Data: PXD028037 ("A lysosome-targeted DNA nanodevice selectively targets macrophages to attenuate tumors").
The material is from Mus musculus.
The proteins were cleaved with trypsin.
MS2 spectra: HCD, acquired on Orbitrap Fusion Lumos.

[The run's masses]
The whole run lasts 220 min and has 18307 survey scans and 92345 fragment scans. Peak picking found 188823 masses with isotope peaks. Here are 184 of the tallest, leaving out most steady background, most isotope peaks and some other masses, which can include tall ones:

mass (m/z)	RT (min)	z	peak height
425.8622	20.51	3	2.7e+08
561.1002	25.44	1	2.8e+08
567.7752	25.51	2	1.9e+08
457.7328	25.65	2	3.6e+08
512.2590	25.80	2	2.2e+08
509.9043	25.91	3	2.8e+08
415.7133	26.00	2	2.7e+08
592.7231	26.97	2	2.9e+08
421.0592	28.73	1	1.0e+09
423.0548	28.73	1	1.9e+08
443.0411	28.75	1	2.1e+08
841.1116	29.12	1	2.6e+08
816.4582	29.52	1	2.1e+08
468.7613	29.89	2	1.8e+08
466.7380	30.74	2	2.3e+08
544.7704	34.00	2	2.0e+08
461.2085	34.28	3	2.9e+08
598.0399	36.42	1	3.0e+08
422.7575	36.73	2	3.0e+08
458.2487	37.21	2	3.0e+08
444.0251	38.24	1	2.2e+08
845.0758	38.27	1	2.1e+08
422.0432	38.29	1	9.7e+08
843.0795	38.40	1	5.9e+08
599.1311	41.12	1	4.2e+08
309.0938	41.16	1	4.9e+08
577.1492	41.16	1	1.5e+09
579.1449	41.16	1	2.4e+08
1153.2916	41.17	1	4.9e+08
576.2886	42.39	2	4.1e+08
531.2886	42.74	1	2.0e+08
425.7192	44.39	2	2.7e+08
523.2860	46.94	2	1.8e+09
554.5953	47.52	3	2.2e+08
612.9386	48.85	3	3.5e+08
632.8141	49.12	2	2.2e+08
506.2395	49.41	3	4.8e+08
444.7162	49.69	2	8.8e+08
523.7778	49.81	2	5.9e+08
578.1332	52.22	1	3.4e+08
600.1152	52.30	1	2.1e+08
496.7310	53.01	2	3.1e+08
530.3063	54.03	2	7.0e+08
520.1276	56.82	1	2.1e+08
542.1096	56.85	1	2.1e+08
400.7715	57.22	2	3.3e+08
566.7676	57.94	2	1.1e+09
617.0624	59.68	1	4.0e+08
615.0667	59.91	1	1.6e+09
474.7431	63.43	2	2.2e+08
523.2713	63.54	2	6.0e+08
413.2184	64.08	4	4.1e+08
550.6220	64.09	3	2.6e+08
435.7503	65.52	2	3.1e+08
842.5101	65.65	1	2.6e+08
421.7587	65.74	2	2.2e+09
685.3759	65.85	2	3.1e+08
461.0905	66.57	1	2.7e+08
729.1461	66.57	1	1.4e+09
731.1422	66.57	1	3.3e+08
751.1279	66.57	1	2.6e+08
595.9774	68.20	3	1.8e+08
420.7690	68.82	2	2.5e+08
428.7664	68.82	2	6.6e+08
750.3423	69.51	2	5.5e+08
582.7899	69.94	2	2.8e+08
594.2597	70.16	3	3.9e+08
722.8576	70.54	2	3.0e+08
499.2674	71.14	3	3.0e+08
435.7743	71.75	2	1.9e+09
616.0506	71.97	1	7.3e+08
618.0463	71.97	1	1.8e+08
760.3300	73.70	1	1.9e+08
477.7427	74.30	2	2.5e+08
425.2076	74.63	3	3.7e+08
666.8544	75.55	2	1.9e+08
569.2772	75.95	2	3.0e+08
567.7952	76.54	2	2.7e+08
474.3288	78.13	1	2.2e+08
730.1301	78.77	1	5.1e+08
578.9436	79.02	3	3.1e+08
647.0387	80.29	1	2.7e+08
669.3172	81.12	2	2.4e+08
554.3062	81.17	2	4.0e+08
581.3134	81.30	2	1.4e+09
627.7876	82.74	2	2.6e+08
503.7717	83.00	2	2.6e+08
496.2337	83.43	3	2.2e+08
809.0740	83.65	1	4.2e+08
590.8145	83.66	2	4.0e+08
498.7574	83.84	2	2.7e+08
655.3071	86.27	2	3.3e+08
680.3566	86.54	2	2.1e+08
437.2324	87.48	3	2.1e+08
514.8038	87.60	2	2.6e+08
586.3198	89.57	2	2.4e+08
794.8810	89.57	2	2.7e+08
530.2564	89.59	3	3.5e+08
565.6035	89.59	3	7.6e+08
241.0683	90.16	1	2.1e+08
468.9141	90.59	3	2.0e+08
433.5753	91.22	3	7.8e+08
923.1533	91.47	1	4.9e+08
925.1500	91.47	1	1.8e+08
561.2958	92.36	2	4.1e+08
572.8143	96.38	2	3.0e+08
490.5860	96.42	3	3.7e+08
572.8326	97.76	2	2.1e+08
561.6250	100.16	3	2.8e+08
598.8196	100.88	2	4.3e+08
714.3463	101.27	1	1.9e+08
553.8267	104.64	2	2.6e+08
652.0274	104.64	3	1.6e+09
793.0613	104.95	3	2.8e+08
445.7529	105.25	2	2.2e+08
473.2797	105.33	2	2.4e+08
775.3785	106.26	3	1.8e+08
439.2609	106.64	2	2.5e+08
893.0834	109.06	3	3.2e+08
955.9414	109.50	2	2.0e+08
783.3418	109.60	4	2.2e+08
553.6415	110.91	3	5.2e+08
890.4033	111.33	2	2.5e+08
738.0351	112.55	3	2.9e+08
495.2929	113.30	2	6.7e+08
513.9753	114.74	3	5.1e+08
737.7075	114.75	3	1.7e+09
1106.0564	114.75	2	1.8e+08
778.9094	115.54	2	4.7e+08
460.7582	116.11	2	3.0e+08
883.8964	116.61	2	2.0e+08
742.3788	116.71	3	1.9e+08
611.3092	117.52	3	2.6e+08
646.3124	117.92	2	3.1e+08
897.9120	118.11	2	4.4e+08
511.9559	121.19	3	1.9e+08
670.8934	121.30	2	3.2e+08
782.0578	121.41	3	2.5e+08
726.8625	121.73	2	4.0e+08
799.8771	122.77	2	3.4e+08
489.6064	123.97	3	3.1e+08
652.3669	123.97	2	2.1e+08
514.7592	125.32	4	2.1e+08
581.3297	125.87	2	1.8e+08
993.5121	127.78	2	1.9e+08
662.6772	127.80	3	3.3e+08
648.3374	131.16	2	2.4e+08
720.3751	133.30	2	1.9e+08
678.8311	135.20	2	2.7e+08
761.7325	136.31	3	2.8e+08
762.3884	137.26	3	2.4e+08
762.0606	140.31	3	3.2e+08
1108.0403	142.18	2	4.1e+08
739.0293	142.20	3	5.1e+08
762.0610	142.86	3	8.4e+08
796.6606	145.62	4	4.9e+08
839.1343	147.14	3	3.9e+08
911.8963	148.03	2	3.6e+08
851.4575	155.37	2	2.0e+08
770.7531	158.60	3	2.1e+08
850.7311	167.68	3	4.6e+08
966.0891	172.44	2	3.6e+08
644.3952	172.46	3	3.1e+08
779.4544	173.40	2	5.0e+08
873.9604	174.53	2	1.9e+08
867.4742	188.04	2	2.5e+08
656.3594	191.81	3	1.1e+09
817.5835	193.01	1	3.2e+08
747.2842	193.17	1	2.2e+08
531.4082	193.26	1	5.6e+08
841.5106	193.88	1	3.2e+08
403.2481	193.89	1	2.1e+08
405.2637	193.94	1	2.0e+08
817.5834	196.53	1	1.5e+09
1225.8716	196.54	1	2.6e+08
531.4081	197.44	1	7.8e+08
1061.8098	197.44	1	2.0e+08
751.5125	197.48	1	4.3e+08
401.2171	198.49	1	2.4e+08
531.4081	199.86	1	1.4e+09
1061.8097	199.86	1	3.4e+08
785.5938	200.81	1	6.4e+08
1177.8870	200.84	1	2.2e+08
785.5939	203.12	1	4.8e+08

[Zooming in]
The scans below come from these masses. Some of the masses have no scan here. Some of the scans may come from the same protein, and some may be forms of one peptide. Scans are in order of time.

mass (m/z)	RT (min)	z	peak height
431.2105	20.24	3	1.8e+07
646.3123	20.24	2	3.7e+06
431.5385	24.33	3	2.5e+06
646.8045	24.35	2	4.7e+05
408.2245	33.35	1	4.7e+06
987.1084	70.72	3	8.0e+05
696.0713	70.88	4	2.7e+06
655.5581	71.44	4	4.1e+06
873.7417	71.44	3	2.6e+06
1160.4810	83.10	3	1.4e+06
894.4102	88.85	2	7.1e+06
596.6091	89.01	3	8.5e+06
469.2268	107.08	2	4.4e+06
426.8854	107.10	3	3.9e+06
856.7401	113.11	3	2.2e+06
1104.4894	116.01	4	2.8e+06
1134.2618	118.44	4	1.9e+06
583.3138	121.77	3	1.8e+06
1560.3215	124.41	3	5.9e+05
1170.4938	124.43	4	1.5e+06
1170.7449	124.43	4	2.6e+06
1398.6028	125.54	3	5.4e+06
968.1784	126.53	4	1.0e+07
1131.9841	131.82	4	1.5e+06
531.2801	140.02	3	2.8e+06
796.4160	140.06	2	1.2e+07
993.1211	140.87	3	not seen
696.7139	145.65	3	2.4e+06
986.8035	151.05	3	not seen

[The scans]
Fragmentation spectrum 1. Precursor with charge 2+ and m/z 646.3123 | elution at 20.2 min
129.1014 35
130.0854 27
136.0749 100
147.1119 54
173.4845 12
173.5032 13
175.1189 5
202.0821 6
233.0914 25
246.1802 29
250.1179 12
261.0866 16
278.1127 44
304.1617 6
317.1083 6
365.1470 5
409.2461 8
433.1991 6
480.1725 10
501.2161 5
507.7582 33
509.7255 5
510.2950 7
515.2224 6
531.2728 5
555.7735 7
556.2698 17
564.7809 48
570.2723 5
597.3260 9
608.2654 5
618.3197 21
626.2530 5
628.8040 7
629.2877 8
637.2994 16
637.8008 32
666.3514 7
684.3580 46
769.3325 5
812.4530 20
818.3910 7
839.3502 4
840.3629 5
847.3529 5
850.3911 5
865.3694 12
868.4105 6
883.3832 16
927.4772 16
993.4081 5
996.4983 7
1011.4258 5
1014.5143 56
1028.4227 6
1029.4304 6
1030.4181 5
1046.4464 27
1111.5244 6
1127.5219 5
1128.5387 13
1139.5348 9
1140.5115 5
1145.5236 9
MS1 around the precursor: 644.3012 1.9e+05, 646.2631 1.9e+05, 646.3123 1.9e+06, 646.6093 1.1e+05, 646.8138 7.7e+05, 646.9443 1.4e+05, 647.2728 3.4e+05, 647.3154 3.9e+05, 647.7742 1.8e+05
Sequence: YNSDKSSTYVK
Reliability: 99%
From: Cathepsin D (Ctsd, P18242)
Matched peaks: {"129.1014": "y1-H2O", "130.0854": "y1-NH3", "136.0749": "imm. Y", "147.1119": "y1", "202.0821": "internal-NS", "246.1802": "y2", "250.1179": "a2", "261.0866": "b2-NH3", "278.1127": "b2", "317.1083": "internal-NSD", "365.1470": "b3", "409.2461": "y3", "480.1725": "b4", "507.7582": "y9++", "510.2950": "y4", "555.7735": "y10-H2O++", "556.2698": "y10-NH3++", "564.7809": "y10++", "597.3260": "y5", "608.2654": "b5", "637.2994": "precursor-H2O++", "637.8008": "precursor-NH3++", "666.3514": "y6-H2O", "684.3580": "y6", "812.4530": "y7", "865.3694": "b8-H2O", "883.3832": "b8", "927.4772": "y8", "996.4983": "y9-H2O", "1014.5143": "y9", "1028.4227": "b9-H2O", "1029.4304": "b9-NH3", "1046.4464": "b9", "1111.5244": "y10-NH3", "1128.5387": "y10", "1145.5236": "b10"}

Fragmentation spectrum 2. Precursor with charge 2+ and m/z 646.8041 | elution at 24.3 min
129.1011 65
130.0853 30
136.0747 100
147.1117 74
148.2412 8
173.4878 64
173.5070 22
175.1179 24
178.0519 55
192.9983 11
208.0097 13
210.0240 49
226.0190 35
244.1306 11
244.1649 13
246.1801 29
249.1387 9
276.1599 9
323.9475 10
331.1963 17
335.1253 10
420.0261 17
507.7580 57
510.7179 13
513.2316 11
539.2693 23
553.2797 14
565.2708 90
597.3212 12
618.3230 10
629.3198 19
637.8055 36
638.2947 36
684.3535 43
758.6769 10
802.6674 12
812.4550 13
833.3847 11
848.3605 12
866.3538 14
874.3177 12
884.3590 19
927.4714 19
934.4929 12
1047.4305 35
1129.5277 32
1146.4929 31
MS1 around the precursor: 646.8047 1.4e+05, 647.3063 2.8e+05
Relative to scan 1, the neutral mass is about 0.98 Da heavier. The peaks in common include scan 1's y1, y2, y5, y6, y7, y8 and y9++. Shifted by that mass, divided by the ion's charge: that scan's b8 to 884.3590, b9 to 1047.4305, b10 to 1146.4929, y10 to 1129.5277, y10++ to 565.2708.
Sequence: YN[Deamidated]SDKSSTYVK
Reliability: 99%
From: Cathepsin D (Ctsd, P18242)
Matched peaks: {"129.1011": "y1-H2O", "130.0853": "y1-NH3", "136.0747": "imm. Y", "147.1117": "y1", "244.1306": "internal-DK", "246.1801": "y2", "507.7580": "y9++", "565.2708": "y10++", "597.3212": "y5", "637.8055": "precursor-H2O++", "638.2947": "precursor-NH3++", "684.3535": "y6", "812.4550": "y7", "866.3538": "b8-H2O", "884.3590": "b8", "927.4714": "y8", "1047.4305": "b9", "1129.5277": "y10", "1146.4929": "b10"}

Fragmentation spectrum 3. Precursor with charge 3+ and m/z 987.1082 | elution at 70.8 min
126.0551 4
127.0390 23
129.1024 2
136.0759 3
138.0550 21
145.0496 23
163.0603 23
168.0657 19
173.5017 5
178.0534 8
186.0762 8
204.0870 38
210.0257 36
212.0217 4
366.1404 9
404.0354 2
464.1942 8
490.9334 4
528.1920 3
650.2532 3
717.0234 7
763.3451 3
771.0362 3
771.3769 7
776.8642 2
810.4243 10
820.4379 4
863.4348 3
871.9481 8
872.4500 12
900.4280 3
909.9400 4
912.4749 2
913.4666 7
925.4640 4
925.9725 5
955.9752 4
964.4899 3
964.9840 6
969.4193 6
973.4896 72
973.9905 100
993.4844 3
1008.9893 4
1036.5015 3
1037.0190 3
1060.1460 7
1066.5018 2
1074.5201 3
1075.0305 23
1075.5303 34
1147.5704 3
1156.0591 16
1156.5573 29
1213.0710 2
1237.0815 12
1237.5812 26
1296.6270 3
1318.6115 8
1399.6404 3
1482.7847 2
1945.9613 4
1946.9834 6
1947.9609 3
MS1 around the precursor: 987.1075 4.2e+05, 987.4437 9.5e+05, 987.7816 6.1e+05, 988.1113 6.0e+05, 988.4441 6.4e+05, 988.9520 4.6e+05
Sequence: YYHGELSYLN[Glycan:HexNAc2Hex5]VTRK
Reliability: 90%
From: Cathepsin D (Ctsd, P18242)
Matched peaks: {"129.1024": "y1-H2O", "136.0759": "imm. Y", "138.0550": "HexNAc fragment oxonium", "168.0657": "HexNAc-2H2O oxonium", "186.0762": "HexNAc-H2O oxonium", "204.0870": "HexNAc oxonium", "366.1404": "HexHexNAc oxonium", "464.1942": "b3", "528.1920": "Hex2HexNAc oxonium", "650.2532": "b5", "717.0234": "Y2+++", "763.3451": "b6", "771.0362": "Y3+++", "771.3769": "Y3+++ isotope", "871.9481": "Y0++", "872.4500": "Y0++ isotope", "973.4896": "Y1++", "973.9905": "Y1++ isotope", "1075.0305": "Y2++", "1075.5303": "Y2++ isotope", "1156.0591": "Y3++", "1156.5573": "Y3++ isotope", "1237.0815": "Y4++", "1237.5812": "Y4++ isotope", "1945.9613": "Y1"}

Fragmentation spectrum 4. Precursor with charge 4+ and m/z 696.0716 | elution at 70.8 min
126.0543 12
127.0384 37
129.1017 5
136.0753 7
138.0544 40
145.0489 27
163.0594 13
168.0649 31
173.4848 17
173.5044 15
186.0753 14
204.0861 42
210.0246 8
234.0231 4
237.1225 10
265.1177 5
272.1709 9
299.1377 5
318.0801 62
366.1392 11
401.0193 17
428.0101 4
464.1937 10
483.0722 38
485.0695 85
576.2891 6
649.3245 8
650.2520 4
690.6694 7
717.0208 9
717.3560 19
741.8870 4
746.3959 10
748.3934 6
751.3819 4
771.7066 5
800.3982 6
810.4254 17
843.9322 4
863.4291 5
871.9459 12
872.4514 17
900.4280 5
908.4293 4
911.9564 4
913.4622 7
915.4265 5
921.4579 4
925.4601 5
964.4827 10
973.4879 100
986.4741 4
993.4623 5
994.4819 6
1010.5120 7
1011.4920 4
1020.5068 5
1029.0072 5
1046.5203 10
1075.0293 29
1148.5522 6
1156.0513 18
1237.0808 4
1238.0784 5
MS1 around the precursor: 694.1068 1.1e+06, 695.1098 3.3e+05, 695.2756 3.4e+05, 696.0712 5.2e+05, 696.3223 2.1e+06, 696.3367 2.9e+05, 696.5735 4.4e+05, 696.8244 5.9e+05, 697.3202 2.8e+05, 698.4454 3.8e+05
Sequence: unidentified

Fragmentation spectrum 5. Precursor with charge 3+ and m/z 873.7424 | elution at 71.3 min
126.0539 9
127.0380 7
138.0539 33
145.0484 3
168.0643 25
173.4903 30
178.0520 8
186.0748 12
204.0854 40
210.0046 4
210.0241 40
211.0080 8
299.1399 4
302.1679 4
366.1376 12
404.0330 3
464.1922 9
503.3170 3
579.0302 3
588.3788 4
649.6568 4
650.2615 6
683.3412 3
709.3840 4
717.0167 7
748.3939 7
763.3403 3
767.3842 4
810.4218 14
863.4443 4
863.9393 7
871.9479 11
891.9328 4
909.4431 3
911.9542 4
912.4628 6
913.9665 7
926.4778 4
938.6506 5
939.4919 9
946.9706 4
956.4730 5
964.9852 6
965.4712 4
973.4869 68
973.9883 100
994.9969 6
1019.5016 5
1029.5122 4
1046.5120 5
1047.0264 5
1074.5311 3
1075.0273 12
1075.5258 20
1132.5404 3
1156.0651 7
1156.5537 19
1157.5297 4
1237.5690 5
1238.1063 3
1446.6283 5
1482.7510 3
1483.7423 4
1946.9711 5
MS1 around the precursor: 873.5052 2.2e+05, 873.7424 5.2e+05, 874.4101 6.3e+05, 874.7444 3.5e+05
Sequence: YYHGELSYLN[Glycan:HexNAc2Hex2Fuc1]VTRK
Reliability: 90%
From: Cathepsin D (Ctsd, P18242)
Matched peaks: {"138.0539": "HexNAc fragment oxonium", "168.0643": "HexNAc-2H2O oxonium", "186.0748": "HexNAc-H2O oxonium", "204.0854": "HexNAc oxonium", "299.1399": "a2", "366.1376": "HexHexNAc oxonium", "464.1922": "b3", "650.2615": "b5", "717.0167": "Y2+++", "763.3403": "b6", "871.9479": "Y0++", "973.4869": "Y1++", "973.9883": "Y1++ isotope", "1046.5120": "Y1+Fuc++", "1075.0273": "Y2++", "1075.5258": "Y2++ isotope", "1156.0651": "Y3++"}

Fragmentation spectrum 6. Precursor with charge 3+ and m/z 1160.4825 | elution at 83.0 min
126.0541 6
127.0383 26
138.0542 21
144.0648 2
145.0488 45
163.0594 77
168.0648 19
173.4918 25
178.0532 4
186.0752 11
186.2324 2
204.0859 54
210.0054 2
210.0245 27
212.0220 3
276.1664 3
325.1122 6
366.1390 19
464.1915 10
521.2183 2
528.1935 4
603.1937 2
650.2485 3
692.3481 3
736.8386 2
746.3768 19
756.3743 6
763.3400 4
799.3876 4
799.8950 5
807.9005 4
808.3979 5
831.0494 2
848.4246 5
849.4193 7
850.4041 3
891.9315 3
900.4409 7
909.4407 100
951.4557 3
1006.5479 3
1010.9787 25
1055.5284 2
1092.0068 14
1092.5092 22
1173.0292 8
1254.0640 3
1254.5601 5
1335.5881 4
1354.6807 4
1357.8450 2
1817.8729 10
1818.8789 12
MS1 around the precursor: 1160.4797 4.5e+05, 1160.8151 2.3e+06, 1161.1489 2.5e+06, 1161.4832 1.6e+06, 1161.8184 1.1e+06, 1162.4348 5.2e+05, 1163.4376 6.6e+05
Sequence: YYHGELSYLN[Glycan:HexNAc2Hex9]VTR
Reliability: 90%
From: Cathepsin D (Ctsd, P18242)
Matched peaks: {"138.0542": "HexNAc fragment oxonium", "144.0648": "HexNAc fragment oxonium", "168.0648": "HexNAc-2H2O oxonium", "186.0752": "HexNAc-H2O oxonium", "204.0859": "HexNAc oxonium", "276.1664": "y2", "366.1390": "HexHexNAc oxonium", "464.1915": "b3", "521.2183": "b4", "528.1935": "Hex2HexNAc oxonium", "650.2485": "b5", "763.3400": "b6", "807.9005": "Y0++", "808.3979": "Y0++ isotope", "909.4407": "Y1++", "1010.9787": "Y2++", "1092.0068": "Y3++", "1092.5092": "Y3++ isotope", "1173.0292": "Y4++", "1254.0640": "Y5++", "1254.5601": "Y5++ isotope", "1817.8729": "Y1", "1818.8789": "Y1 isotope"}

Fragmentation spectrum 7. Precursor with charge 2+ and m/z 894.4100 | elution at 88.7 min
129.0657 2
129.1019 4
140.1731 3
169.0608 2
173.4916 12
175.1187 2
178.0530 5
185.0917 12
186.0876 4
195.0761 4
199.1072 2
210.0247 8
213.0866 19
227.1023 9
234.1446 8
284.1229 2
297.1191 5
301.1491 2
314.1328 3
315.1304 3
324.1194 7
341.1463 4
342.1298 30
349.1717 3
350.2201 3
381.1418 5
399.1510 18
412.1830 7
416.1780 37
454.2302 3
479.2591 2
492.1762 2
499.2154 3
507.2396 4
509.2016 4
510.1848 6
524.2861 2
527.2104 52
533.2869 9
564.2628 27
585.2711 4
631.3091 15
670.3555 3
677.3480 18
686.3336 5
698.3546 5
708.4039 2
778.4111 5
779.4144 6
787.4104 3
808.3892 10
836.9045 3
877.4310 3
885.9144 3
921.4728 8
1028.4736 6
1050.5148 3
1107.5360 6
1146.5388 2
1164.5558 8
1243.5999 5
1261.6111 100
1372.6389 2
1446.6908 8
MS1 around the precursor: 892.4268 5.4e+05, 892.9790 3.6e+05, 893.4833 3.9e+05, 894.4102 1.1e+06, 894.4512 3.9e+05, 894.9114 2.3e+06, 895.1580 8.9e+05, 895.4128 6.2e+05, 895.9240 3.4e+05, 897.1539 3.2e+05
Sequence: DPEGQPGGELMLGGTDSK
Reliability: 99%
From: Cathepsin D (Ctsd, P18242)
Matched peaks: {"129.1019": "y1-H2O", "185.0917": "a2", "186.0876": "internal-GQ", "195.0761": "b2-H2O", "199.1072": "internal-PE-CO", "213.0866": "b2", "227.1023": "internal-PE", "234.1446": "y2", "284.1229": "internal-PEG", "297.1191": "internal-EGQ-H2O", "314.1328": "a3", "315.1304": "internal-EGQ", "324.1194": "b3-H2O", "341.1463": "internal-PGGE", "342.1298": "b3", "349.1717": "y3", "381.1418": "b4-H2O", "399.1510": "b4", "412.1830": "internal-PEGQ", "454.2302": "internal-PGGEL", "499.2154": "a5", "507.2396": "y5", "509.2016": "b5-H2O", "510.1848": "b5-NH3", "527.2104": "b5", "564.2628": "y6", "585.2711": "internal-PGGELM", "631.3091": "y13++", "677.3480": "y7", "686.3336": "y14-H2O++", "808.3892": "y8", "836.9045": "y17++", "921.4728": "y9", "1050.5148": "y10", "1107.5360": "y11", "1146.5388": "y12-H2O", "1164.5558": "y12", "1243.5999": "y13-H2O", "1261.6111": "y13", "1372.6389": "y14-NH3", "1446.6908": "y15"}

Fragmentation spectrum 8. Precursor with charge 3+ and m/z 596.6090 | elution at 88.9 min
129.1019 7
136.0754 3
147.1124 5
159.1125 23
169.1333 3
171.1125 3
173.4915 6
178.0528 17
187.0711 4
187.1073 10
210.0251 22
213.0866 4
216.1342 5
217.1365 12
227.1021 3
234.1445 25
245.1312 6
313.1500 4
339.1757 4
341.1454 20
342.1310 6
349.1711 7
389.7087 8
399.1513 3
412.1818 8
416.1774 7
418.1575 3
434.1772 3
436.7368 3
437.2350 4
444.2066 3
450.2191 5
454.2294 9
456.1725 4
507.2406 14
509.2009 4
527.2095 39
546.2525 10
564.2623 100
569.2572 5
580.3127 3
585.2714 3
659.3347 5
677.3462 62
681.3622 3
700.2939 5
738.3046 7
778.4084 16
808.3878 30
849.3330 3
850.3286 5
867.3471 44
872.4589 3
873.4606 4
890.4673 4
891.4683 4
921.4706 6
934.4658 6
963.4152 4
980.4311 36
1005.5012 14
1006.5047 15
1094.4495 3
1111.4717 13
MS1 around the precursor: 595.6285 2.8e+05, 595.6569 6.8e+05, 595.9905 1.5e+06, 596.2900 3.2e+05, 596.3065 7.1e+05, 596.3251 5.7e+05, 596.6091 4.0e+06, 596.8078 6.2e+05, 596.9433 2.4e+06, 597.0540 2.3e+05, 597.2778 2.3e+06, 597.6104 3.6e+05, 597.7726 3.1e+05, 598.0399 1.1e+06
Same neutral mass as scan 7, in a different charge state and at about the same time. Recurring here: scan 7's b5, y2, y3, y5, y6, y7, y8 and y9.
Sequence: DPEGQPGGELMLGGTDSK
Reliability: 98%
From: Cathepsin D (Ctsd, P18242)
Matched peaks: {"129.1019": "y1-H2O", "147.1124": "y1", "171.1125": "internal-LG", "187.0711": "internal-EG", "213.0866": "b2", "216.1342": "y2-H2O", "217.1365": "internal-LM-CO", "227.1021": "internal-PE", "234.1445": "y2", "245.1312": "internal-LM", "339.1757": "y7++", "341.1454": "internal-PGGE", "342.1310": "b3", "349.1711": "y3", "399.1513": "b4", "412.1818": "internal-PEGQ", "450.2191": "y4", "454.2294": "internal-PGGEL", "507.2406": "y5", "509.2009": "b5-H2O", "527.2095": "b5", "546.2525": "y6-H2O", "564.2623": "y6", "585.2714": "internal-PGGELM", "659.3347": "y7-H2O", "677.3462": "y7", "738.3046": "b8", "808.3878": "y8", "849.3330": "b9-H2O", "850.3286": "b9-NH3", "867.3471": "b9", "921.4706": "y9", "980.4311": "b10", "1094.4495": "b11-NH3", "1111.4717": "b11"}

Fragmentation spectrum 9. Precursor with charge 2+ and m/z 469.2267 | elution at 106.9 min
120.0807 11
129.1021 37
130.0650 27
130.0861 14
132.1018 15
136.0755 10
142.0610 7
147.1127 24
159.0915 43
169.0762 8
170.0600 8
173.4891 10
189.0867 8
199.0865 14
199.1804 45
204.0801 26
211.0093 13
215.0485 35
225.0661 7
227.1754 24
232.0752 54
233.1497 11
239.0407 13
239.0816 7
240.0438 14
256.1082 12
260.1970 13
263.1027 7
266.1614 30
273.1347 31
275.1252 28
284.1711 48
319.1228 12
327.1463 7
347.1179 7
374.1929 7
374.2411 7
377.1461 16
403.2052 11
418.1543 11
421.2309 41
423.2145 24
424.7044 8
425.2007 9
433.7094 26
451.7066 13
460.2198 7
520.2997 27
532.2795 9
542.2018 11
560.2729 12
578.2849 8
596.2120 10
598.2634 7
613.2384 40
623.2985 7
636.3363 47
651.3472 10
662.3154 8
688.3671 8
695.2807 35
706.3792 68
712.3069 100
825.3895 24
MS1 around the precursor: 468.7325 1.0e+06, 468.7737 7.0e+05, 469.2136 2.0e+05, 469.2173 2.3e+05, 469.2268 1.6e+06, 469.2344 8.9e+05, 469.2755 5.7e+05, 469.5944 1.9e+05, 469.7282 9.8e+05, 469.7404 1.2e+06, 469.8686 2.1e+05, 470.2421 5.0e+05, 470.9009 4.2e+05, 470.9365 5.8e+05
Sequence: AC[Carbamidomethyl]WVHHK
Reliability: 99%
From: Cathepsin D (Ctsd, P18242)
Matched peaks: {"129.1021": "y1-H2O", "130.0861": "y1-NH3", "147.1127": "y1", "159.0915": "imm. W", "204.0801": "a2", "232.0752": "b2", "266.1614": "y2-H2O", "284.1711": "y2", "374.1929": "internal-VHH", "418.1543": "b3", "421.2309": "y3", "423.2145": "internal-WVH", "433.7094": "y6++", "460.2198": "precursor-H2O++", "520.2997": "y4", "560.2729": "internal-WVHH", "706.3792": "y5"}

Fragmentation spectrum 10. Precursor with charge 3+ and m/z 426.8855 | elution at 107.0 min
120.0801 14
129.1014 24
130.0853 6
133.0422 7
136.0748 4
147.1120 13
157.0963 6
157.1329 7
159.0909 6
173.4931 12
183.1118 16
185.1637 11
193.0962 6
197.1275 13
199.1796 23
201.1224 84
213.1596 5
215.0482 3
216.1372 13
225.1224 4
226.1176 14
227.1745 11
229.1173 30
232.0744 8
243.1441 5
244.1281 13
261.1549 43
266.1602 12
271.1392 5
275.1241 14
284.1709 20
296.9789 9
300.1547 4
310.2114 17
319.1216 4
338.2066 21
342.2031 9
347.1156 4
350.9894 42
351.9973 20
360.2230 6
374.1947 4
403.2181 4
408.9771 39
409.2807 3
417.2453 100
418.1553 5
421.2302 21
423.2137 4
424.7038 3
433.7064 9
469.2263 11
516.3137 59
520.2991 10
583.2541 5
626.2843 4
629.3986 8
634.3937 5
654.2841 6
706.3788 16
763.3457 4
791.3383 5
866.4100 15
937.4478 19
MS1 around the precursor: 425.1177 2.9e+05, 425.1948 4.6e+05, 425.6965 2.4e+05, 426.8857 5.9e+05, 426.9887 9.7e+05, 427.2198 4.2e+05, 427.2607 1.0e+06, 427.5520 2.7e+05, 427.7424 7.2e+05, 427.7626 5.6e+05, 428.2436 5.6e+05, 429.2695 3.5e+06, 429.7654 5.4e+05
Against scan 9, this peptide measures about 341.20 Da heavier. The two peak together, so the shorter may have broken off the longer in the ion source. Recurring here: that scan's y1, y2, y3, y4, y5 and y6++.
Sequence: LDIAC[Carbamidomethyl]WVHHK
Reliability: 99%
From: Cathepsin D (Ctsd, P18242)
Matched peaks: {"129.1014": "y1-H2O", "130.0853": "y1-NH3", "133.0422": "imm. C(cam)", "147.1120": "y1", "159.0909": "imm. W", "201.1224": "a2", "229.1173": "b2", "266.1602": "y2-H2O", "284.1709": "y2", "300.1547": "internal-DIA", "342.2031": "b3", "374.1947": "internal-VHH", "403.2181": "y3-H2O", "418.1553": "internal-AC[Carbamidomethyl]W", "421.2302": "y3", "423.2137": "internal-WVH", "433.7064": "y6++", "469.2263": "y7++", "520.2991": "y4", "706.3788": "y5", "866.4100": "y6", "937.4478": "y7"}

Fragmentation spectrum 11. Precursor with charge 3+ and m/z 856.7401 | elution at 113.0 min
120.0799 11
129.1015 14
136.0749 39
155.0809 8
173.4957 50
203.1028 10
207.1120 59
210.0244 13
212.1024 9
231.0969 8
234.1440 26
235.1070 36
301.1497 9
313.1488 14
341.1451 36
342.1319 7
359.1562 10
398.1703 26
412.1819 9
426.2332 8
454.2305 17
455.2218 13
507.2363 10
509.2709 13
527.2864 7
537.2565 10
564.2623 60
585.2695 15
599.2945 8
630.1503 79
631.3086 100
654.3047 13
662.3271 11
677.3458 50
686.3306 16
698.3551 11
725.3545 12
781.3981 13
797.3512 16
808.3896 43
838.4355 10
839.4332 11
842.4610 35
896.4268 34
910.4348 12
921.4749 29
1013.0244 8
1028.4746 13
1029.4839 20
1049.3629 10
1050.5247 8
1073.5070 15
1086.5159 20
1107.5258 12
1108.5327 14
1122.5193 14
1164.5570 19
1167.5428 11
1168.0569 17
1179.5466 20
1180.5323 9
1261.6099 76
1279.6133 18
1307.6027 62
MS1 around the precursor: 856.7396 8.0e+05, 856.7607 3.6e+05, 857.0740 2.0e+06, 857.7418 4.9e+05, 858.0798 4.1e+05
Compared with scan 7, the neutral mass is about 780.39 Da heavier. Shared peaks include scan 7's y7, y8, y9, y10, y11, y12, y13 and y13++. Moved by the same mass: scan 7's b3 to 1122.5193 (b9 here), b4 to 1179.5466 (b10 here), b5 to 1307.6027 (b11 here).
Sequence: SFYLNRDPEGQPGGELMLGGTDSK
Reliability: 99%
From: Cathepsin D (Ctsd, P18242)
Matched peaks: {"120.0799": "imm. F", "129.1015": "y1-H2O", "136.0749": "imm. Y", "155.0809": "internal-PG", "207.1120": "a2", "212.1024": "internal-PGG", "234.1440": "y2", "235.1070": "b2", "341.1451": "internal-PGGE", "342.1319": "internal-DPE", "398.1703": "b3", "412.1819": "internal-PEGQ", "454.2305": "internal-PGGEL", "507.2363": "y5", "564.2623": "y6", "585.2695": "internal-PGGELM", "631.3086": "y13++", "654.3047": "b11++", "677.3458": "y7", "686.3306": "y14-H2O++", "781.3981": "b6", "808.3896": "y8", "896.4268": "b7", "921.4749": "y9", "1029.4839": "y20++", "1050.5247": "y10", "1107.5258": "y11", "1108.5327": "y11 isotope", "1122.5193": "b9", "1164.5570": "y12", "1167.5428": "y22++", "1179.5466": "b10", "1261.6099": "y13", "1279.6133": "a11", "1307.6027": "b11"}

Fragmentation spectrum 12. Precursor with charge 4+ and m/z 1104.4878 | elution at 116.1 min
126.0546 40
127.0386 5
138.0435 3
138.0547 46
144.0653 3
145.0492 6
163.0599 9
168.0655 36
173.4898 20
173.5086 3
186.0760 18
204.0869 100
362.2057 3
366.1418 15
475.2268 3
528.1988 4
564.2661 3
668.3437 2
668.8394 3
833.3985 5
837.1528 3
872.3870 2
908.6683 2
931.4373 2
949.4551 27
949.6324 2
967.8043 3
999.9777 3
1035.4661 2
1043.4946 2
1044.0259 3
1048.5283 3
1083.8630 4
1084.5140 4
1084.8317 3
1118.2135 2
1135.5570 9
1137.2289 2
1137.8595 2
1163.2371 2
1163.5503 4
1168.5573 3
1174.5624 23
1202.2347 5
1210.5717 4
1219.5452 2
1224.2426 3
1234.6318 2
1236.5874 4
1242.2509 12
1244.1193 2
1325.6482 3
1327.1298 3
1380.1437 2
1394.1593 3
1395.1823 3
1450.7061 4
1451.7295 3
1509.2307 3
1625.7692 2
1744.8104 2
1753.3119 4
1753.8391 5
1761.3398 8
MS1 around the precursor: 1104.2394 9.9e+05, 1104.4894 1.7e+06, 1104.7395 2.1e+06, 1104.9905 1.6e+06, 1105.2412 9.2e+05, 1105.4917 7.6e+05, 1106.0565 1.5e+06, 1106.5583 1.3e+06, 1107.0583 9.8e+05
Sequence: N[Glycan:HexNAc2Hex3]GTSFDIHYGSGSLSGYLSQDTVSVPC[Carbamidomethyl]KSDQSK via the M+1 peak
Reliability: 90%
From: Cathepsin D (Ctsd, P18242)
Matched peaks: {"138.0547": "HexNAc fragment oxonium", "144.0653": "HexNAc fragment oxonium", "168.0655": "HexNAc-2H2O oxonium", "186.0760": "HexNAc-H2O oxonium", "204.0869": "HexNAc oxonium", "362.2057": "y3", "366.1418": "HexHexNAc oxonium", "475.2268": "y8++", "528.1988": "Hex2HexNAc oxonium", "564.2661": "y5", "668.3437": "y12++", "668.8394": "y12++ isotope", "833.3985": "y15++", "872.3870": "b8", "931.4373": "y8-H2O", "949.4551": "y8", "999.9777": "y18++", "1035.4661": "b9", "1043.4946": "y19++", "1048.5283": "y9", "1135.5570": "y10", "1163.5503": "y22-NH3++", "1174.5624": "Y0+++", "1234.6318": "y11", "1242.2509": "Y1+++", "1327.1298": "b26-NH3++", "1394.1593": "y26++", "1450.7061": "y13", "1761.3398": "Y0++"}

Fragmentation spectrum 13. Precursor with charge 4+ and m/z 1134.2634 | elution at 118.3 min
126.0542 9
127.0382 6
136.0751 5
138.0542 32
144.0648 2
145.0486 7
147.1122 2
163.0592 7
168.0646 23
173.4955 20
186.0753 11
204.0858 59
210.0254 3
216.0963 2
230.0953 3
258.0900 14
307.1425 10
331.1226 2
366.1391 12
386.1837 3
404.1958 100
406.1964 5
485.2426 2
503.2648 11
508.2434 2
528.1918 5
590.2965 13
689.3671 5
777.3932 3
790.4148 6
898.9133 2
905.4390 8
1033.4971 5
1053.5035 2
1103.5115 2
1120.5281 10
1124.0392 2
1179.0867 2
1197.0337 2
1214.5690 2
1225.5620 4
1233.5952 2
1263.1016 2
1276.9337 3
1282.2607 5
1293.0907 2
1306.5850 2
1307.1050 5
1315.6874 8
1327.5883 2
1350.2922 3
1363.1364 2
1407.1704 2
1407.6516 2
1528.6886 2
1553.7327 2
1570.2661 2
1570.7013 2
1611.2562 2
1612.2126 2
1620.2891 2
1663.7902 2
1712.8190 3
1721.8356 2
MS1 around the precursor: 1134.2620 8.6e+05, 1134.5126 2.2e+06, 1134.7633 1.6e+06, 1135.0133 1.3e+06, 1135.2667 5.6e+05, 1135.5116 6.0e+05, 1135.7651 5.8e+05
Sequence: SSTYVKN[Glycan:HexNAc2Hex3]GTSFDIHYGSGSLSGYLSQDTVSVPC[Carbamidomethyl]K
Reliability: 90%
From: Cathepsin D (Ctsd, P18242)
Matched peaks: {"136.0751": "imm. Y", "138.0542": "HexNAc fragment oxonium", "144.0648": "HexNAc fragment oxonium", "147.1122": "y1", "168.0646": "HexNAc-2H2O oxonium", "186.0753": "HexNAc-H2O oxonium", "204.0858": "HexNAc oxonium", "216.0963": "internal-SQ", "230.0953": "internal-PC[Carbamidomethyl]-CO", "258.0900": "internal-PC[Carbamidomethyl]", "307.1425": "y2", "331.1226": "internal-SQD", "366.1391": "HexHexNAc oxonium", "386.1837": "y3-H2O", "404.1958": "y3", "503.2648": "y4", "508.2434": "y9-H2O++", "528.1918": "Hex2HexNAc oxonium", "590.2965": "y5", "689.3671": "y6", "790.4148": "y7", "905.4390": "y8", "1033.4971": "y9", "1103.5115": "y10-NH3", "1120.5281": "y10", "1214.5690": "Y0+++", "1282.2607": "Y1+++", "1611.2562": "b31-NH3++"}

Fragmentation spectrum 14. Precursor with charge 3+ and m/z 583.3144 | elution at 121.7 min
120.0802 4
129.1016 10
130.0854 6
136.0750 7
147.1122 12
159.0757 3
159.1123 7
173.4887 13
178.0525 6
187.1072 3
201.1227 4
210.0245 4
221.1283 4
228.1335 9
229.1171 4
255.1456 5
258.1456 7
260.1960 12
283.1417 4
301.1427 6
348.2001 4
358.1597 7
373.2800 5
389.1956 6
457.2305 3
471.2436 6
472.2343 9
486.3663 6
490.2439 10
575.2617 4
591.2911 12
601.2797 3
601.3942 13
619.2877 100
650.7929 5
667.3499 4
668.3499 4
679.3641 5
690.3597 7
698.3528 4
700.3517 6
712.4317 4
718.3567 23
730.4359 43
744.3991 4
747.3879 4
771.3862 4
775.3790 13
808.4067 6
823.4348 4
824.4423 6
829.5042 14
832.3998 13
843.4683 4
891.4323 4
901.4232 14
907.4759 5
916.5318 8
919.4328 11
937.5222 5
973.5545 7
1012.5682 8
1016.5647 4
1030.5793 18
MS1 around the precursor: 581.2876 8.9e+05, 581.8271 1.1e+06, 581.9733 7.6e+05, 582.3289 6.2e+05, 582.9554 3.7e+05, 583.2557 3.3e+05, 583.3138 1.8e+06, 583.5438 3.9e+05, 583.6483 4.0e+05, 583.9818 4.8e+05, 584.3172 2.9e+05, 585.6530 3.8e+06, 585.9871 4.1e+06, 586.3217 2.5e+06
Sequence: RTMTEVGGSVEDLILK
Reliability: 99%
From: Cathepsin D (Ctsd, P18242)
Matched peaks: {"129.1016": "y1-H2O", "130.0854": "y1-NH3", "147.1122": "y1", "159.1123": "internal-SV-CO", "187.1072": "internal-SV", "201.1227": "internal-EV-CO", "229.1171": "internal-EV", "260.1960": "y2", "301.1427": "b5-H2O++", "358.1597": "internal-EDL", "373.2800": "y3", "389.1956": "b3", "457.2305": "internal-VEDL", "471.2436": "internal-EDLI", "472.2343": "b4-H2O", "486.3663": "y4", "490.2439": "b4", "591.2911": "a5", "601.2797": "b5-H2O", "601.3942": "y5", "619.2877": "b5", "690.3597": "a6", "700.3517": "b6-H2O", "712.4317": "y6-H2O", "718.3567": "b6", "730.4359": "y6", "747.3879": "a7", "775.3790": "b7", "829.5042": "y7", "832.3998": "b8", "891.4323": "a9", "901.4232": "b9-H2O", "916.5318": "y8", "919.4328": "b9", "973.5545": "y9", "1012.5682": "y10-H2O", "1030.5793": "y10"}

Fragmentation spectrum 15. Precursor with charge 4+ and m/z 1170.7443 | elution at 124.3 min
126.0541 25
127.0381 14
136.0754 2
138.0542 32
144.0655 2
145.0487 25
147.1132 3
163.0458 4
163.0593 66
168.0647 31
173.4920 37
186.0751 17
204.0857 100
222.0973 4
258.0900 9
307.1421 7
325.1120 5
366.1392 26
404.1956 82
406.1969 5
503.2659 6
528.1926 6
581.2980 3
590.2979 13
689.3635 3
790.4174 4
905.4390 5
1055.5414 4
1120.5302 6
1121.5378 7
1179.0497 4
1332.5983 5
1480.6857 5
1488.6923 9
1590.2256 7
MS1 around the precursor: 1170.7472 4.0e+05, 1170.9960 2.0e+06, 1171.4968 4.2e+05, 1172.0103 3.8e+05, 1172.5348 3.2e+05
Sequence: N[Glycan:HexNAc2Hex8]GTSFDIHYGSGSLSGYLSQDTVSVPC[Carbamidomethyl]K via the M+1 peak
Reliability: 90%
From: Cathepsin D (Ctsd, P18242)
Matched peaks: {"136.0754": "imm. Y", "138.0542": "HexNAc fragment oxonium", "144.0655": "HexNAc fragment oxonium", "147.1132": "y1", "168.0647": "HexNAc-2H2O oxonium", "186.0751": "HexNAc-H2O oxonium", "204.0857": "HexNAc oxonium", "258.0900": "internal-PC[Carbamidomethyl]", "307.1421": "y2", "366.1392": "HexHexNAc oxonium", "404.1956": "y3", "503.2659": "y4", "528.1926": "Hex2HexNAc oxonium", "590.2979": "y5", "689.3635": "y6", "790.4174": "y7", "905.4390": "y8", "1120.5302": "y10", "1121.5378": "y21++", "1488.6923": "Y0++", "1590.2256": "Y1++"}

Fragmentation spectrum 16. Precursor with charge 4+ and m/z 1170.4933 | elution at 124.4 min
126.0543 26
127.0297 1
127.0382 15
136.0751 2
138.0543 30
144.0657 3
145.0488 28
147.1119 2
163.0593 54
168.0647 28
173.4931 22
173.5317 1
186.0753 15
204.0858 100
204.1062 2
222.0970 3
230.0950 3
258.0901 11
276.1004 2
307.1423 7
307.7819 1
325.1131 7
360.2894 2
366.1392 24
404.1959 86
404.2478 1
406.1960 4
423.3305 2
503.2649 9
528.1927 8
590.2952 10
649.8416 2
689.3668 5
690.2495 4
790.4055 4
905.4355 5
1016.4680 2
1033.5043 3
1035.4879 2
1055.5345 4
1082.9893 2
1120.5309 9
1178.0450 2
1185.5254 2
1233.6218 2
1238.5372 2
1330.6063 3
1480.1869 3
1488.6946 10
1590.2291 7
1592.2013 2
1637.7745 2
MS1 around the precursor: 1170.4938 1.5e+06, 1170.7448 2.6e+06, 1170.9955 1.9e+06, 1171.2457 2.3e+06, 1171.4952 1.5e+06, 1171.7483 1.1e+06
Sequence: N[Glycan:HexNAc2Hex8]GTSFDIHYGSGSLSGYLSQDTVSVPC[Carbamidomethyl]K
Reliability: 90%
From: Cathepsin D (Ctsd, P18242)
Matched peaks: {"136.0751": "imm. Y", "138.0543": "HexNAc fragment oxonium", "144.0657": "HexNAc fragment oxonium", "147.1119": "y1", "168.0647": "HexNAc-2H2O oxonium", "186.0753": "HexNAc-H2O oxonium", "204.0858": "HexNAc oxonium", "230.0950": "internal-PC[Carbamidomethyl]-CO", "258.0901": "internal-PC[Carbamidomethyl]", "307.1423": "y2", "366.1392": "HexHexNAc oxonium", "404.1959": "y3", "503.2649": "y4", "528.1927": "Hex2HexNAc oxonium", "590.2952": "y5", "689.3668": "y6", "790.4055": "y7", "905.4355": "y8", "1016.4680": "y9-NH3", "1033.5043": "y9", "1120.5309": "y10", "1178.0450": "y22++", "1185.5254": "b23-NH3++", "1233.6218": "y11", "1488.6946": "Y0++", "1590.2291": "Y1++"}

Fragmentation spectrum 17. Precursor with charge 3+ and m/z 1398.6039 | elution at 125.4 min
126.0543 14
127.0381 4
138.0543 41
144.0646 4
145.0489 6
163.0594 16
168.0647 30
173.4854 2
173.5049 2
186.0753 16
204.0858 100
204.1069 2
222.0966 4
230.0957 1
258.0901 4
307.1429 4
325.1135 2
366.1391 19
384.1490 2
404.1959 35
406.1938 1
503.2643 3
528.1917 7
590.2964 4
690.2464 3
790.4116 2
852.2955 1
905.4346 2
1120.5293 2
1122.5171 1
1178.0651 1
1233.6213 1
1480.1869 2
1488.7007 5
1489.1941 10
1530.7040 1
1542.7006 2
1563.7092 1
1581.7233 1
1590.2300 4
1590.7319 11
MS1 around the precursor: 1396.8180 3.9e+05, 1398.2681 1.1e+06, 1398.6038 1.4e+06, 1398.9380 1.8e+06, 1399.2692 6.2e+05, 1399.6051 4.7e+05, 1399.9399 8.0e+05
Sequence: unassigned

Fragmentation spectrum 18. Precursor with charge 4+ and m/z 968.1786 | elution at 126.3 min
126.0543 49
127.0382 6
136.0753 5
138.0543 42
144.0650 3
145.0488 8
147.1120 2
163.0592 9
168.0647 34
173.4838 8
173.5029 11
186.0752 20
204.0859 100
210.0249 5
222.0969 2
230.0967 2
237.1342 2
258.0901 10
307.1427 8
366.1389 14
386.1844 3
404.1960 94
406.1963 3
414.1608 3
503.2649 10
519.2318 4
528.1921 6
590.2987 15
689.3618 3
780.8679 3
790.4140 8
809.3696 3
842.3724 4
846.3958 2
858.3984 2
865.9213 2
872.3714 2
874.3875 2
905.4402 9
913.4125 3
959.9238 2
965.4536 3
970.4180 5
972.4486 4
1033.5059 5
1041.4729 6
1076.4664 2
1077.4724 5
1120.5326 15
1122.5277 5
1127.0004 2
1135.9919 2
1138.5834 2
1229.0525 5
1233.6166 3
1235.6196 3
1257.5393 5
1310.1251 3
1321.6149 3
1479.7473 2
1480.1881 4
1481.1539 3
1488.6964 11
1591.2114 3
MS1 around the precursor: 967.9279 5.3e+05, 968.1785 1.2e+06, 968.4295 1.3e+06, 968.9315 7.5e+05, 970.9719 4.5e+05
Sequence: N[Glycan:HexNAc2Hex3]GTSFDIHYGSGSLSGYLSQDTVSVPC[Carbamidomethyl]K via the M+1 peak
Reliability: 90%
From: Cathepsin D (Ctsd, P18242)
Matched peaks: {"136.0753": "imm. Y", "138.0543": "HexNAc fragment oxonium", "144.0650": "HexNAc fragment oxonium", "147.1120": "y1", "168.0647": "HexNAc-2H2O oxonium", "186.0752": "HexNAc-H2O oxonium", "204.0859": "HexNAc oxonium", "230.0967": "internal-PC[Carbamidomethyl]-CO", "258.0901": "internal-PC[Carbamidomethyl]", "307.1427": "y2", "366.1389": "HexHexNAc oxonium", "386.1844": "y3-H2O", "404.1960": "y3", "503.2649": "y4", "528.1921": "Hex2HexNAc oxonium", "590.2987": "y5", "689.3618": "y6", "790.4140": "y7", "846.3958": "Y2++++", "872.3714": "b17++", "905.4402": "y8", "972.4486": "b19++", "1033.5059": "y9", "1120.5326": "y10", "1135.9919": "b22-NH3++", "1229.0525": "b24-NH3++", "1233.6166": "y11", "1488.6964": "Y0++"}

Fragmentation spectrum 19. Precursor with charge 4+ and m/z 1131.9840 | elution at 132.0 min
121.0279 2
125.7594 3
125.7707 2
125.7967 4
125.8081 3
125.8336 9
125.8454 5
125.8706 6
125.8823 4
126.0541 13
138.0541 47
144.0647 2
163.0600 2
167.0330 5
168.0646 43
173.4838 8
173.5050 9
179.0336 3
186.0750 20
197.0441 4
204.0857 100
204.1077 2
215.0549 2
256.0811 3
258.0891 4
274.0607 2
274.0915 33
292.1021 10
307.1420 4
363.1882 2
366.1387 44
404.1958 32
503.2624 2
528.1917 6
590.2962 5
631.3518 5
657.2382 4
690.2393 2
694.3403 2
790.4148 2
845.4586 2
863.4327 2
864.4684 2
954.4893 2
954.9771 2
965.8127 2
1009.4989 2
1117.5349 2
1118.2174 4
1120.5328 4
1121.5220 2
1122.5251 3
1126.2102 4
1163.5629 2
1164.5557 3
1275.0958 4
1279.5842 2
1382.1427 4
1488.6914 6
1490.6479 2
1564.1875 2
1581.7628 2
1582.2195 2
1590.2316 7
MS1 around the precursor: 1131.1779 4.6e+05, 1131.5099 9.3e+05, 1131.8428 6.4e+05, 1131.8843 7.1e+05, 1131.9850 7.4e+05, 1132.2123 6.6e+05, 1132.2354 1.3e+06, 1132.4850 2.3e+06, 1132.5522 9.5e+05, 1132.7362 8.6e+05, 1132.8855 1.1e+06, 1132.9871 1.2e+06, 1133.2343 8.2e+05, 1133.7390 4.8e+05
Sequence: N[Glycan:HexNAc3Hex4NeuAc1]GTSFDIHYGSGSLSGYLSQDTVSVPC[Carbamidomethyl]K
Reliability: 90%
From: Cathepsin D (Ctsd, P18242)
Matched peaks: {"138.0541": "HexNAc fragment oxonium", "144.0647": "HexNAc fragment oxonium", "168.0646": "HexNAc-2H2O oxonium", "186.0750": "HexNAc-H2O oxonium", "204.0857": "HexNAc oxonium", "258.0891": "internal-PC[Carbamidomethyl]", "274.0915": "NeuAc-H2O oxonium", "292.1021": "NeuAc oxonium", "307.1420": "y2", "366.1387": "HexHexNAc oxonium", "404.1958": "y3", "503.2624": "y4", "528.1917": "Hex2HexNAc oxonium", "590.2962": "y5", "657.2382": "HexHexNAcNeuAc oxonium", "790.4148": "y7", "1120.5328": "y10", "1121.5220": "y21++", "1488.6914": "Y0++", "1590.2316": "Y1++"}

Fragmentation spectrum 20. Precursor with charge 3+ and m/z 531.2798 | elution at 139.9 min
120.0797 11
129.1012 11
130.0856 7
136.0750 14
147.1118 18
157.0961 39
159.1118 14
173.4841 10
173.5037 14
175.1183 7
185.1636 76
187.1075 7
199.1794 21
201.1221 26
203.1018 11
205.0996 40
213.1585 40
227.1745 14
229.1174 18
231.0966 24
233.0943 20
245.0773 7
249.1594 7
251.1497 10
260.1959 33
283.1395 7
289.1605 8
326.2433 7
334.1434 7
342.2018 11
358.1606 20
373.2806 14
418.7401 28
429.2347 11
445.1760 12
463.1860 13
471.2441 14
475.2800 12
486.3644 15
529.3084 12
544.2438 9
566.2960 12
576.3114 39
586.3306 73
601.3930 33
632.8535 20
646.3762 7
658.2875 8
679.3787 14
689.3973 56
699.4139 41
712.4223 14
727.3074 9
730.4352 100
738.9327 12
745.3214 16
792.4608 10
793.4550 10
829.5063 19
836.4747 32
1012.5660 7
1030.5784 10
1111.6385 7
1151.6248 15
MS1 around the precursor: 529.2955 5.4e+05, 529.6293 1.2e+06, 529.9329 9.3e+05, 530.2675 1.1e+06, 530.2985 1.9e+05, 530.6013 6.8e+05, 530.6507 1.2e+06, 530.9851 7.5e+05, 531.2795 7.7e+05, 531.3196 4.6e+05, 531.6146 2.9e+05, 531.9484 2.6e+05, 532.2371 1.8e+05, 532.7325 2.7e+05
Relative to scan 14, the neutral mass is about 156.10 Da lighter. The peaks in common include that scan's y1, y2, y3, y4, y5, y6, y7 and y10. Shifted by that mass: that scan's b3 to 233.0943 (b2 here), b4 to 334.1434 (b3 here), b5 to 463.1860 (b4 here).
Sequence: TMTEVGGSVEDLILK
Reliability: 99%
From: Cathepsin D (Ctsd, P18242)
Matched peaks: {"129.1012": "y1-H2O", "130.0856": "y1-NH3", "147.1118": "y1", "205.0996": "a2", "233.0943": "b2", "260.1959": "y2", "334.1434": "b3", "342.2018": "internal-DLI", "358.1606": "internal-EDL", "373.2806": "y3", "445.1760": "b4-H2O", "463.1860": "b4", "471.2441": "internal-EDLI", "486.3644": "y4", "544.2438": "b5-H2O", "601.3930": "y5", "658.2875": "b7-H2O", "712.4223": "y6-H2O", "730.4352": "y6", "745.3214": "b8-H2O", "829.5063": "y7", "1012.5660": "y10-H2O", "1030.5784": "y10", "1111.6385": "y11-H2O"}
Likely also present: IVLLSDIHLGPTVGR (3+), giving y1 175.1183, b2 213.1585, b3 326.2433, y5 529.3084, y6 586.3306, y7 699.4139, y8 836.4747, y11 1151.6248

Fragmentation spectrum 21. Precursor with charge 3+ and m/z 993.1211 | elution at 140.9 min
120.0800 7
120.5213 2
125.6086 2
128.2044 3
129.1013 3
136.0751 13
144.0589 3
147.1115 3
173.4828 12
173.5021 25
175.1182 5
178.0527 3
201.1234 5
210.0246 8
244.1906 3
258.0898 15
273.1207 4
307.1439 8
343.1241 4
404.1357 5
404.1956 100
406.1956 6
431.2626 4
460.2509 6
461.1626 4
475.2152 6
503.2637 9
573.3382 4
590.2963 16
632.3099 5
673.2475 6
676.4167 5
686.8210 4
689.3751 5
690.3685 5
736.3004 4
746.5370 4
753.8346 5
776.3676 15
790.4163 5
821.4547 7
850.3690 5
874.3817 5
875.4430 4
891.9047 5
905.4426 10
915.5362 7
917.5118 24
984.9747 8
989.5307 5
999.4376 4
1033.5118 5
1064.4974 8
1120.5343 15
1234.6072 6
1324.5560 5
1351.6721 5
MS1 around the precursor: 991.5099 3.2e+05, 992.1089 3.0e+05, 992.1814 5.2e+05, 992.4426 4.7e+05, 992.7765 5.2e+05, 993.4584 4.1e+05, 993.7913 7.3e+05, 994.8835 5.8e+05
Sequence: N[Deamidated]GTSFDIHYGSGSLSGYLSQDTVSVPC[Carbamidomethyl]K
Reliability: 90%
From: Cathepsin D (Ctsd, P18242)
Matched peaks: {"120.0800": "imm. F", "129.1013": "y1-H2O", "136.0751": "imm. Y", "147.1115": "y1", "201.1234": "internal-SL", "258.0898": "internal-PC[Carbamidomethyl]", "307.1439": "y2", "343.1241": "b4-H2O", "404.1956": "y3", "503.2637": "y4", "590.2963": "y5", "689.3751": "y6", "736.3004": "b7", "753.8346": "b15-H2O++", "790.4163": "y7", "905.4426": "y8", "1033.5118": "y9", "1120.5343": "y10", "1324.5560": "b13"}

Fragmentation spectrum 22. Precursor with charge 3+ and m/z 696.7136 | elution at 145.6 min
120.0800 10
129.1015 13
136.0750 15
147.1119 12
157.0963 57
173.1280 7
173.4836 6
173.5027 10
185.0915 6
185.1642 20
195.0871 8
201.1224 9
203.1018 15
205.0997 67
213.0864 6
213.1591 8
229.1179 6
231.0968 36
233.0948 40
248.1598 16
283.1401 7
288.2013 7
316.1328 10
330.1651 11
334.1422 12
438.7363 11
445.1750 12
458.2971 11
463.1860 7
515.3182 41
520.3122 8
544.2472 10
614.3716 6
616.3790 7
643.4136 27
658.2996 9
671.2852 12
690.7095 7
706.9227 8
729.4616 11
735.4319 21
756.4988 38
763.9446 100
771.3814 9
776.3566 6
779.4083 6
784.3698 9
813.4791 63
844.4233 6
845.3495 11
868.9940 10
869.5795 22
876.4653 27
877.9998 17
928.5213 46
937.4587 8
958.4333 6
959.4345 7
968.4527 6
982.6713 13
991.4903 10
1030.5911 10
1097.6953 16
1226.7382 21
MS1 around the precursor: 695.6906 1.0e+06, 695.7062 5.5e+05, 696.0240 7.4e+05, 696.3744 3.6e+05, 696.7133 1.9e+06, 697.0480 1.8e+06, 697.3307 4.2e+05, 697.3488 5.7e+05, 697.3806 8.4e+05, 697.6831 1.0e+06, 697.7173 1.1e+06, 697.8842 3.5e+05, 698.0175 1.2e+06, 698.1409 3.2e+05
Compared with scan 20, the neutral mass is about 496.30 Da heavier. Shared peaks include scan 20's b2, b3, b4 and y1. Moved by the same mass: scan 20's y2 to 756.4988 (y7 here), y3 to 869.5795 (y8 here), y4 to 982.6713 (y9 here), y5 to 1097.6953 (y10 here), y6 to 1226.7382 (y11 here).
Sequence: TMTEVGGSVEDLILKGPITK
Reliability: 99%
From: Cathepsin D (Ctsd, P18242)
Matched peaks: {"129.1015": "y1-H2O", "147.1119": "y1", "157.0963": "internal-VG", "201.1224": "internal-EV-CO", "203.1018": "internal-TE-CO", "205.0997": "a2", "213.0864": "internal-TE-H2O", "229.1179": "internal-EV", "231.0968": "internal-TE", "233.0948": "b2", "248.1598": "y2", "316.1328": "b3-H2O", "330.1651": "internal-TEV", "334.1422": "b3", "445.1750": "b4-H2O", "458.2971": "y4", "463.1860": "b4", "515.3182": "y5", "544.2472": "b5-H2O", "643.4136": "y6", "690.7095": "precursor-H2O+++", "706.9227": "y13++", "735.4319": "y14++", "756.4988": "y7", "763.9446": "y15++", "813.4791": "y16++", "868.9940": "y17-H2O++", "869.5795": "y8", "877.9998": "y17++", "928.5213": "y18++", "982.6713": "y9", "1097.6953": "y10", "1226.7382": "y11"}

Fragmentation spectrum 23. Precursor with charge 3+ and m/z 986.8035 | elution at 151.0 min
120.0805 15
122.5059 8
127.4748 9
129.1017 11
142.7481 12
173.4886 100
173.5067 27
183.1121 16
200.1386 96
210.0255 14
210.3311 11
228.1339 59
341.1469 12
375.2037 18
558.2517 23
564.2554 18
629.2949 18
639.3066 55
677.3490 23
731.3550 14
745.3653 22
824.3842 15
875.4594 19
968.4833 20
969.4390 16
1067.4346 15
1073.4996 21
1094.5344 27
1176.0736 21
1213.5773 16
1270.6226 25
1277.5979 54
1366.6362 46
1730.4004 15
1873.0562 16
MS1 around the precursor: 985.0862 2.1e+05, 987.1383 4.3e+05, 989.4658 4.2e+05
Sequence: NIFSFYLNRDPEGQPGGELM[Oxidation]LGGTDSK
Reliability: 90%
From: Cathepsin D (Ctsd, P18242)
Matched peaks: {"120.0805": "imm. F", "129.1017": "y1-H2O", "200.1386": "a2", "228.1339": "b2", "341.1469": "internal-PGGE", "375.2037": "b3", "564.2554": "y6", "639.3066": "y13++", "677.3490": "y7", "824.3842": "y8", "1270.6226": "b10", "1277.5979": "y13"}

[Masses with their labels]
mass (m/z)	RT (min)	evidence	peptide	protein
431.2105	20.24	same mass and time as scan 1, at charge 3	YNSDKSSTYVK	Ctsd
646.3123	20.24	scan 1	YNSDKSSTYVK	Ctsd
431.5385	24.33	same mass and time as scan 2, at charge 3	YN[Deamidated]SDKSSTYVK	Ctsd
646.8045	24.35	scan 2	YN[Deamidated]SDKSSTYVK	Ctsd
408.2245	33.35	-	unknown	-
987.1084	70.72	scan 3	YYHGELSYLN[Glycan:HexNAc2Hex5]VTRK	Ctsd
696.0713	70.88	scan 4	unknown	-
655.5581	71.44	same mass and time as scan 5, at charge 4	YYHGELSYLN[Glycan:HexNAc2Hex2Fuc1]VTRK	Ctsd
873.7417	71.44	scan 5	YYHGELSYLN[Glycan:HexNAc2Hex2Fuc1]VTRK	Ctsd
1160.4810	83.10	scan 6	YYHGELSYLN[Glycan:HexNAc2Hex9]VTR	Ctsd
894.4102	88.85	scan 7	DPEGQPGGELMLGGTDSK	Ctsd
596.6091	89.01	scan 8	DPEGQPGGELMLGGTDSK	Ctsd
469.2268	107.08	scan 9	AC[Carbamidomethyl]WVHHK	Ctsd
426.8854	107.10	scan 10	LDIAC[Carbamidomethyl]WVHHK	Ctsd
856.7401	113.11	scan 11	SFYLNRDPEGQPGGELMLGGTDSK	Ctsd
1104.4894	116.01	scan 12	N[Glycan:HexNAc2Hex3]GTSFDIHYGSGSLSGYLSQDTVSVPC[Carbamidomethyl]KSDQSK via the M+1 peak	Ctsd
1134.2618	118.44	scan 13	SSTYVKN[Glycan:HexNAc2Hex3]GTSFDIHYGSGSLSGYLSQDTVSVPC[Carbamidomethyl]K	Ctsd
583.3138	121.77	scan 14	RTMTEVGGSVEDLILK	Ctsd
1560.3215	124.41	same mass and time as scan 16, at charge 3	N[Glycan:HexNAc2Hex8]GTSFDIHYGSGSLSGYLSQDTVSVPC[Carbamidomethyl]K	Ctsd
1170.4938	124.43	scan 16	N[Glycan:HexNAc2Hex8]GTSFDIHYGSGSLSGYLSQDTVSVPC[Carbamidomethyl]K	Ctsd
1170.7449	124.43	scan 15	N[Glycan:HexNAc2Hex8]GTSFDIHYGSGSLSGYLSQDTVSVPC[Carbamidomethyl]K via the M+1 peak	Ctsd
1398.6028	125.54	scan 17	unknown	-
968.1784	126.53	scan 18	N[Glycan:HexNAc2Hex3]GTSFDIHYGSGSLSGYLSQDTVSVPC[Carbamidomethyl]K via the M+1 peak	Ctsd
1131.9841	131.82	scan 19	N[Glycan:HexNAc3Hex4NeuAc1]GTSFDIHYGSGSLSGYLSQDTVSVPC[Carbamidomethyl]K	Ctsd
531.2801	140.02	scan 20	TMTEVGGSVEDLILK	Ctsd
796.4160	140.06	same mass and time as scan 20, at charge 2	TMTEVGGSVEDLILK	Ctsd
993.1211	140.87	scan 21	N[Deamidated]GTSFDIHYGSGSLSGYLSQDTVSVPC[Carbamidomethyl]K	Ctsd
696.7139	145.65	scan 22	TMTEVGGSVEDLILKGPITK	Ctsd
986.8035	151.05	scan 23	NIFSFYLNRDPEGQPGGELM[Oxidation]LGGTDSK	Ctsd

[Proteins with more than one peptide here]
- Scans 1, 2, 3, 5, 6, 7, 8, 9, 10, 11, 12, 13, 14, 15, 16, 18, 19, 20, 21, 22 and 23: 14 peptides of Cathepsin D (Ctsd, P18242). These scans cover residues 34-54, 113-166 and 225-265 of its 410 residues.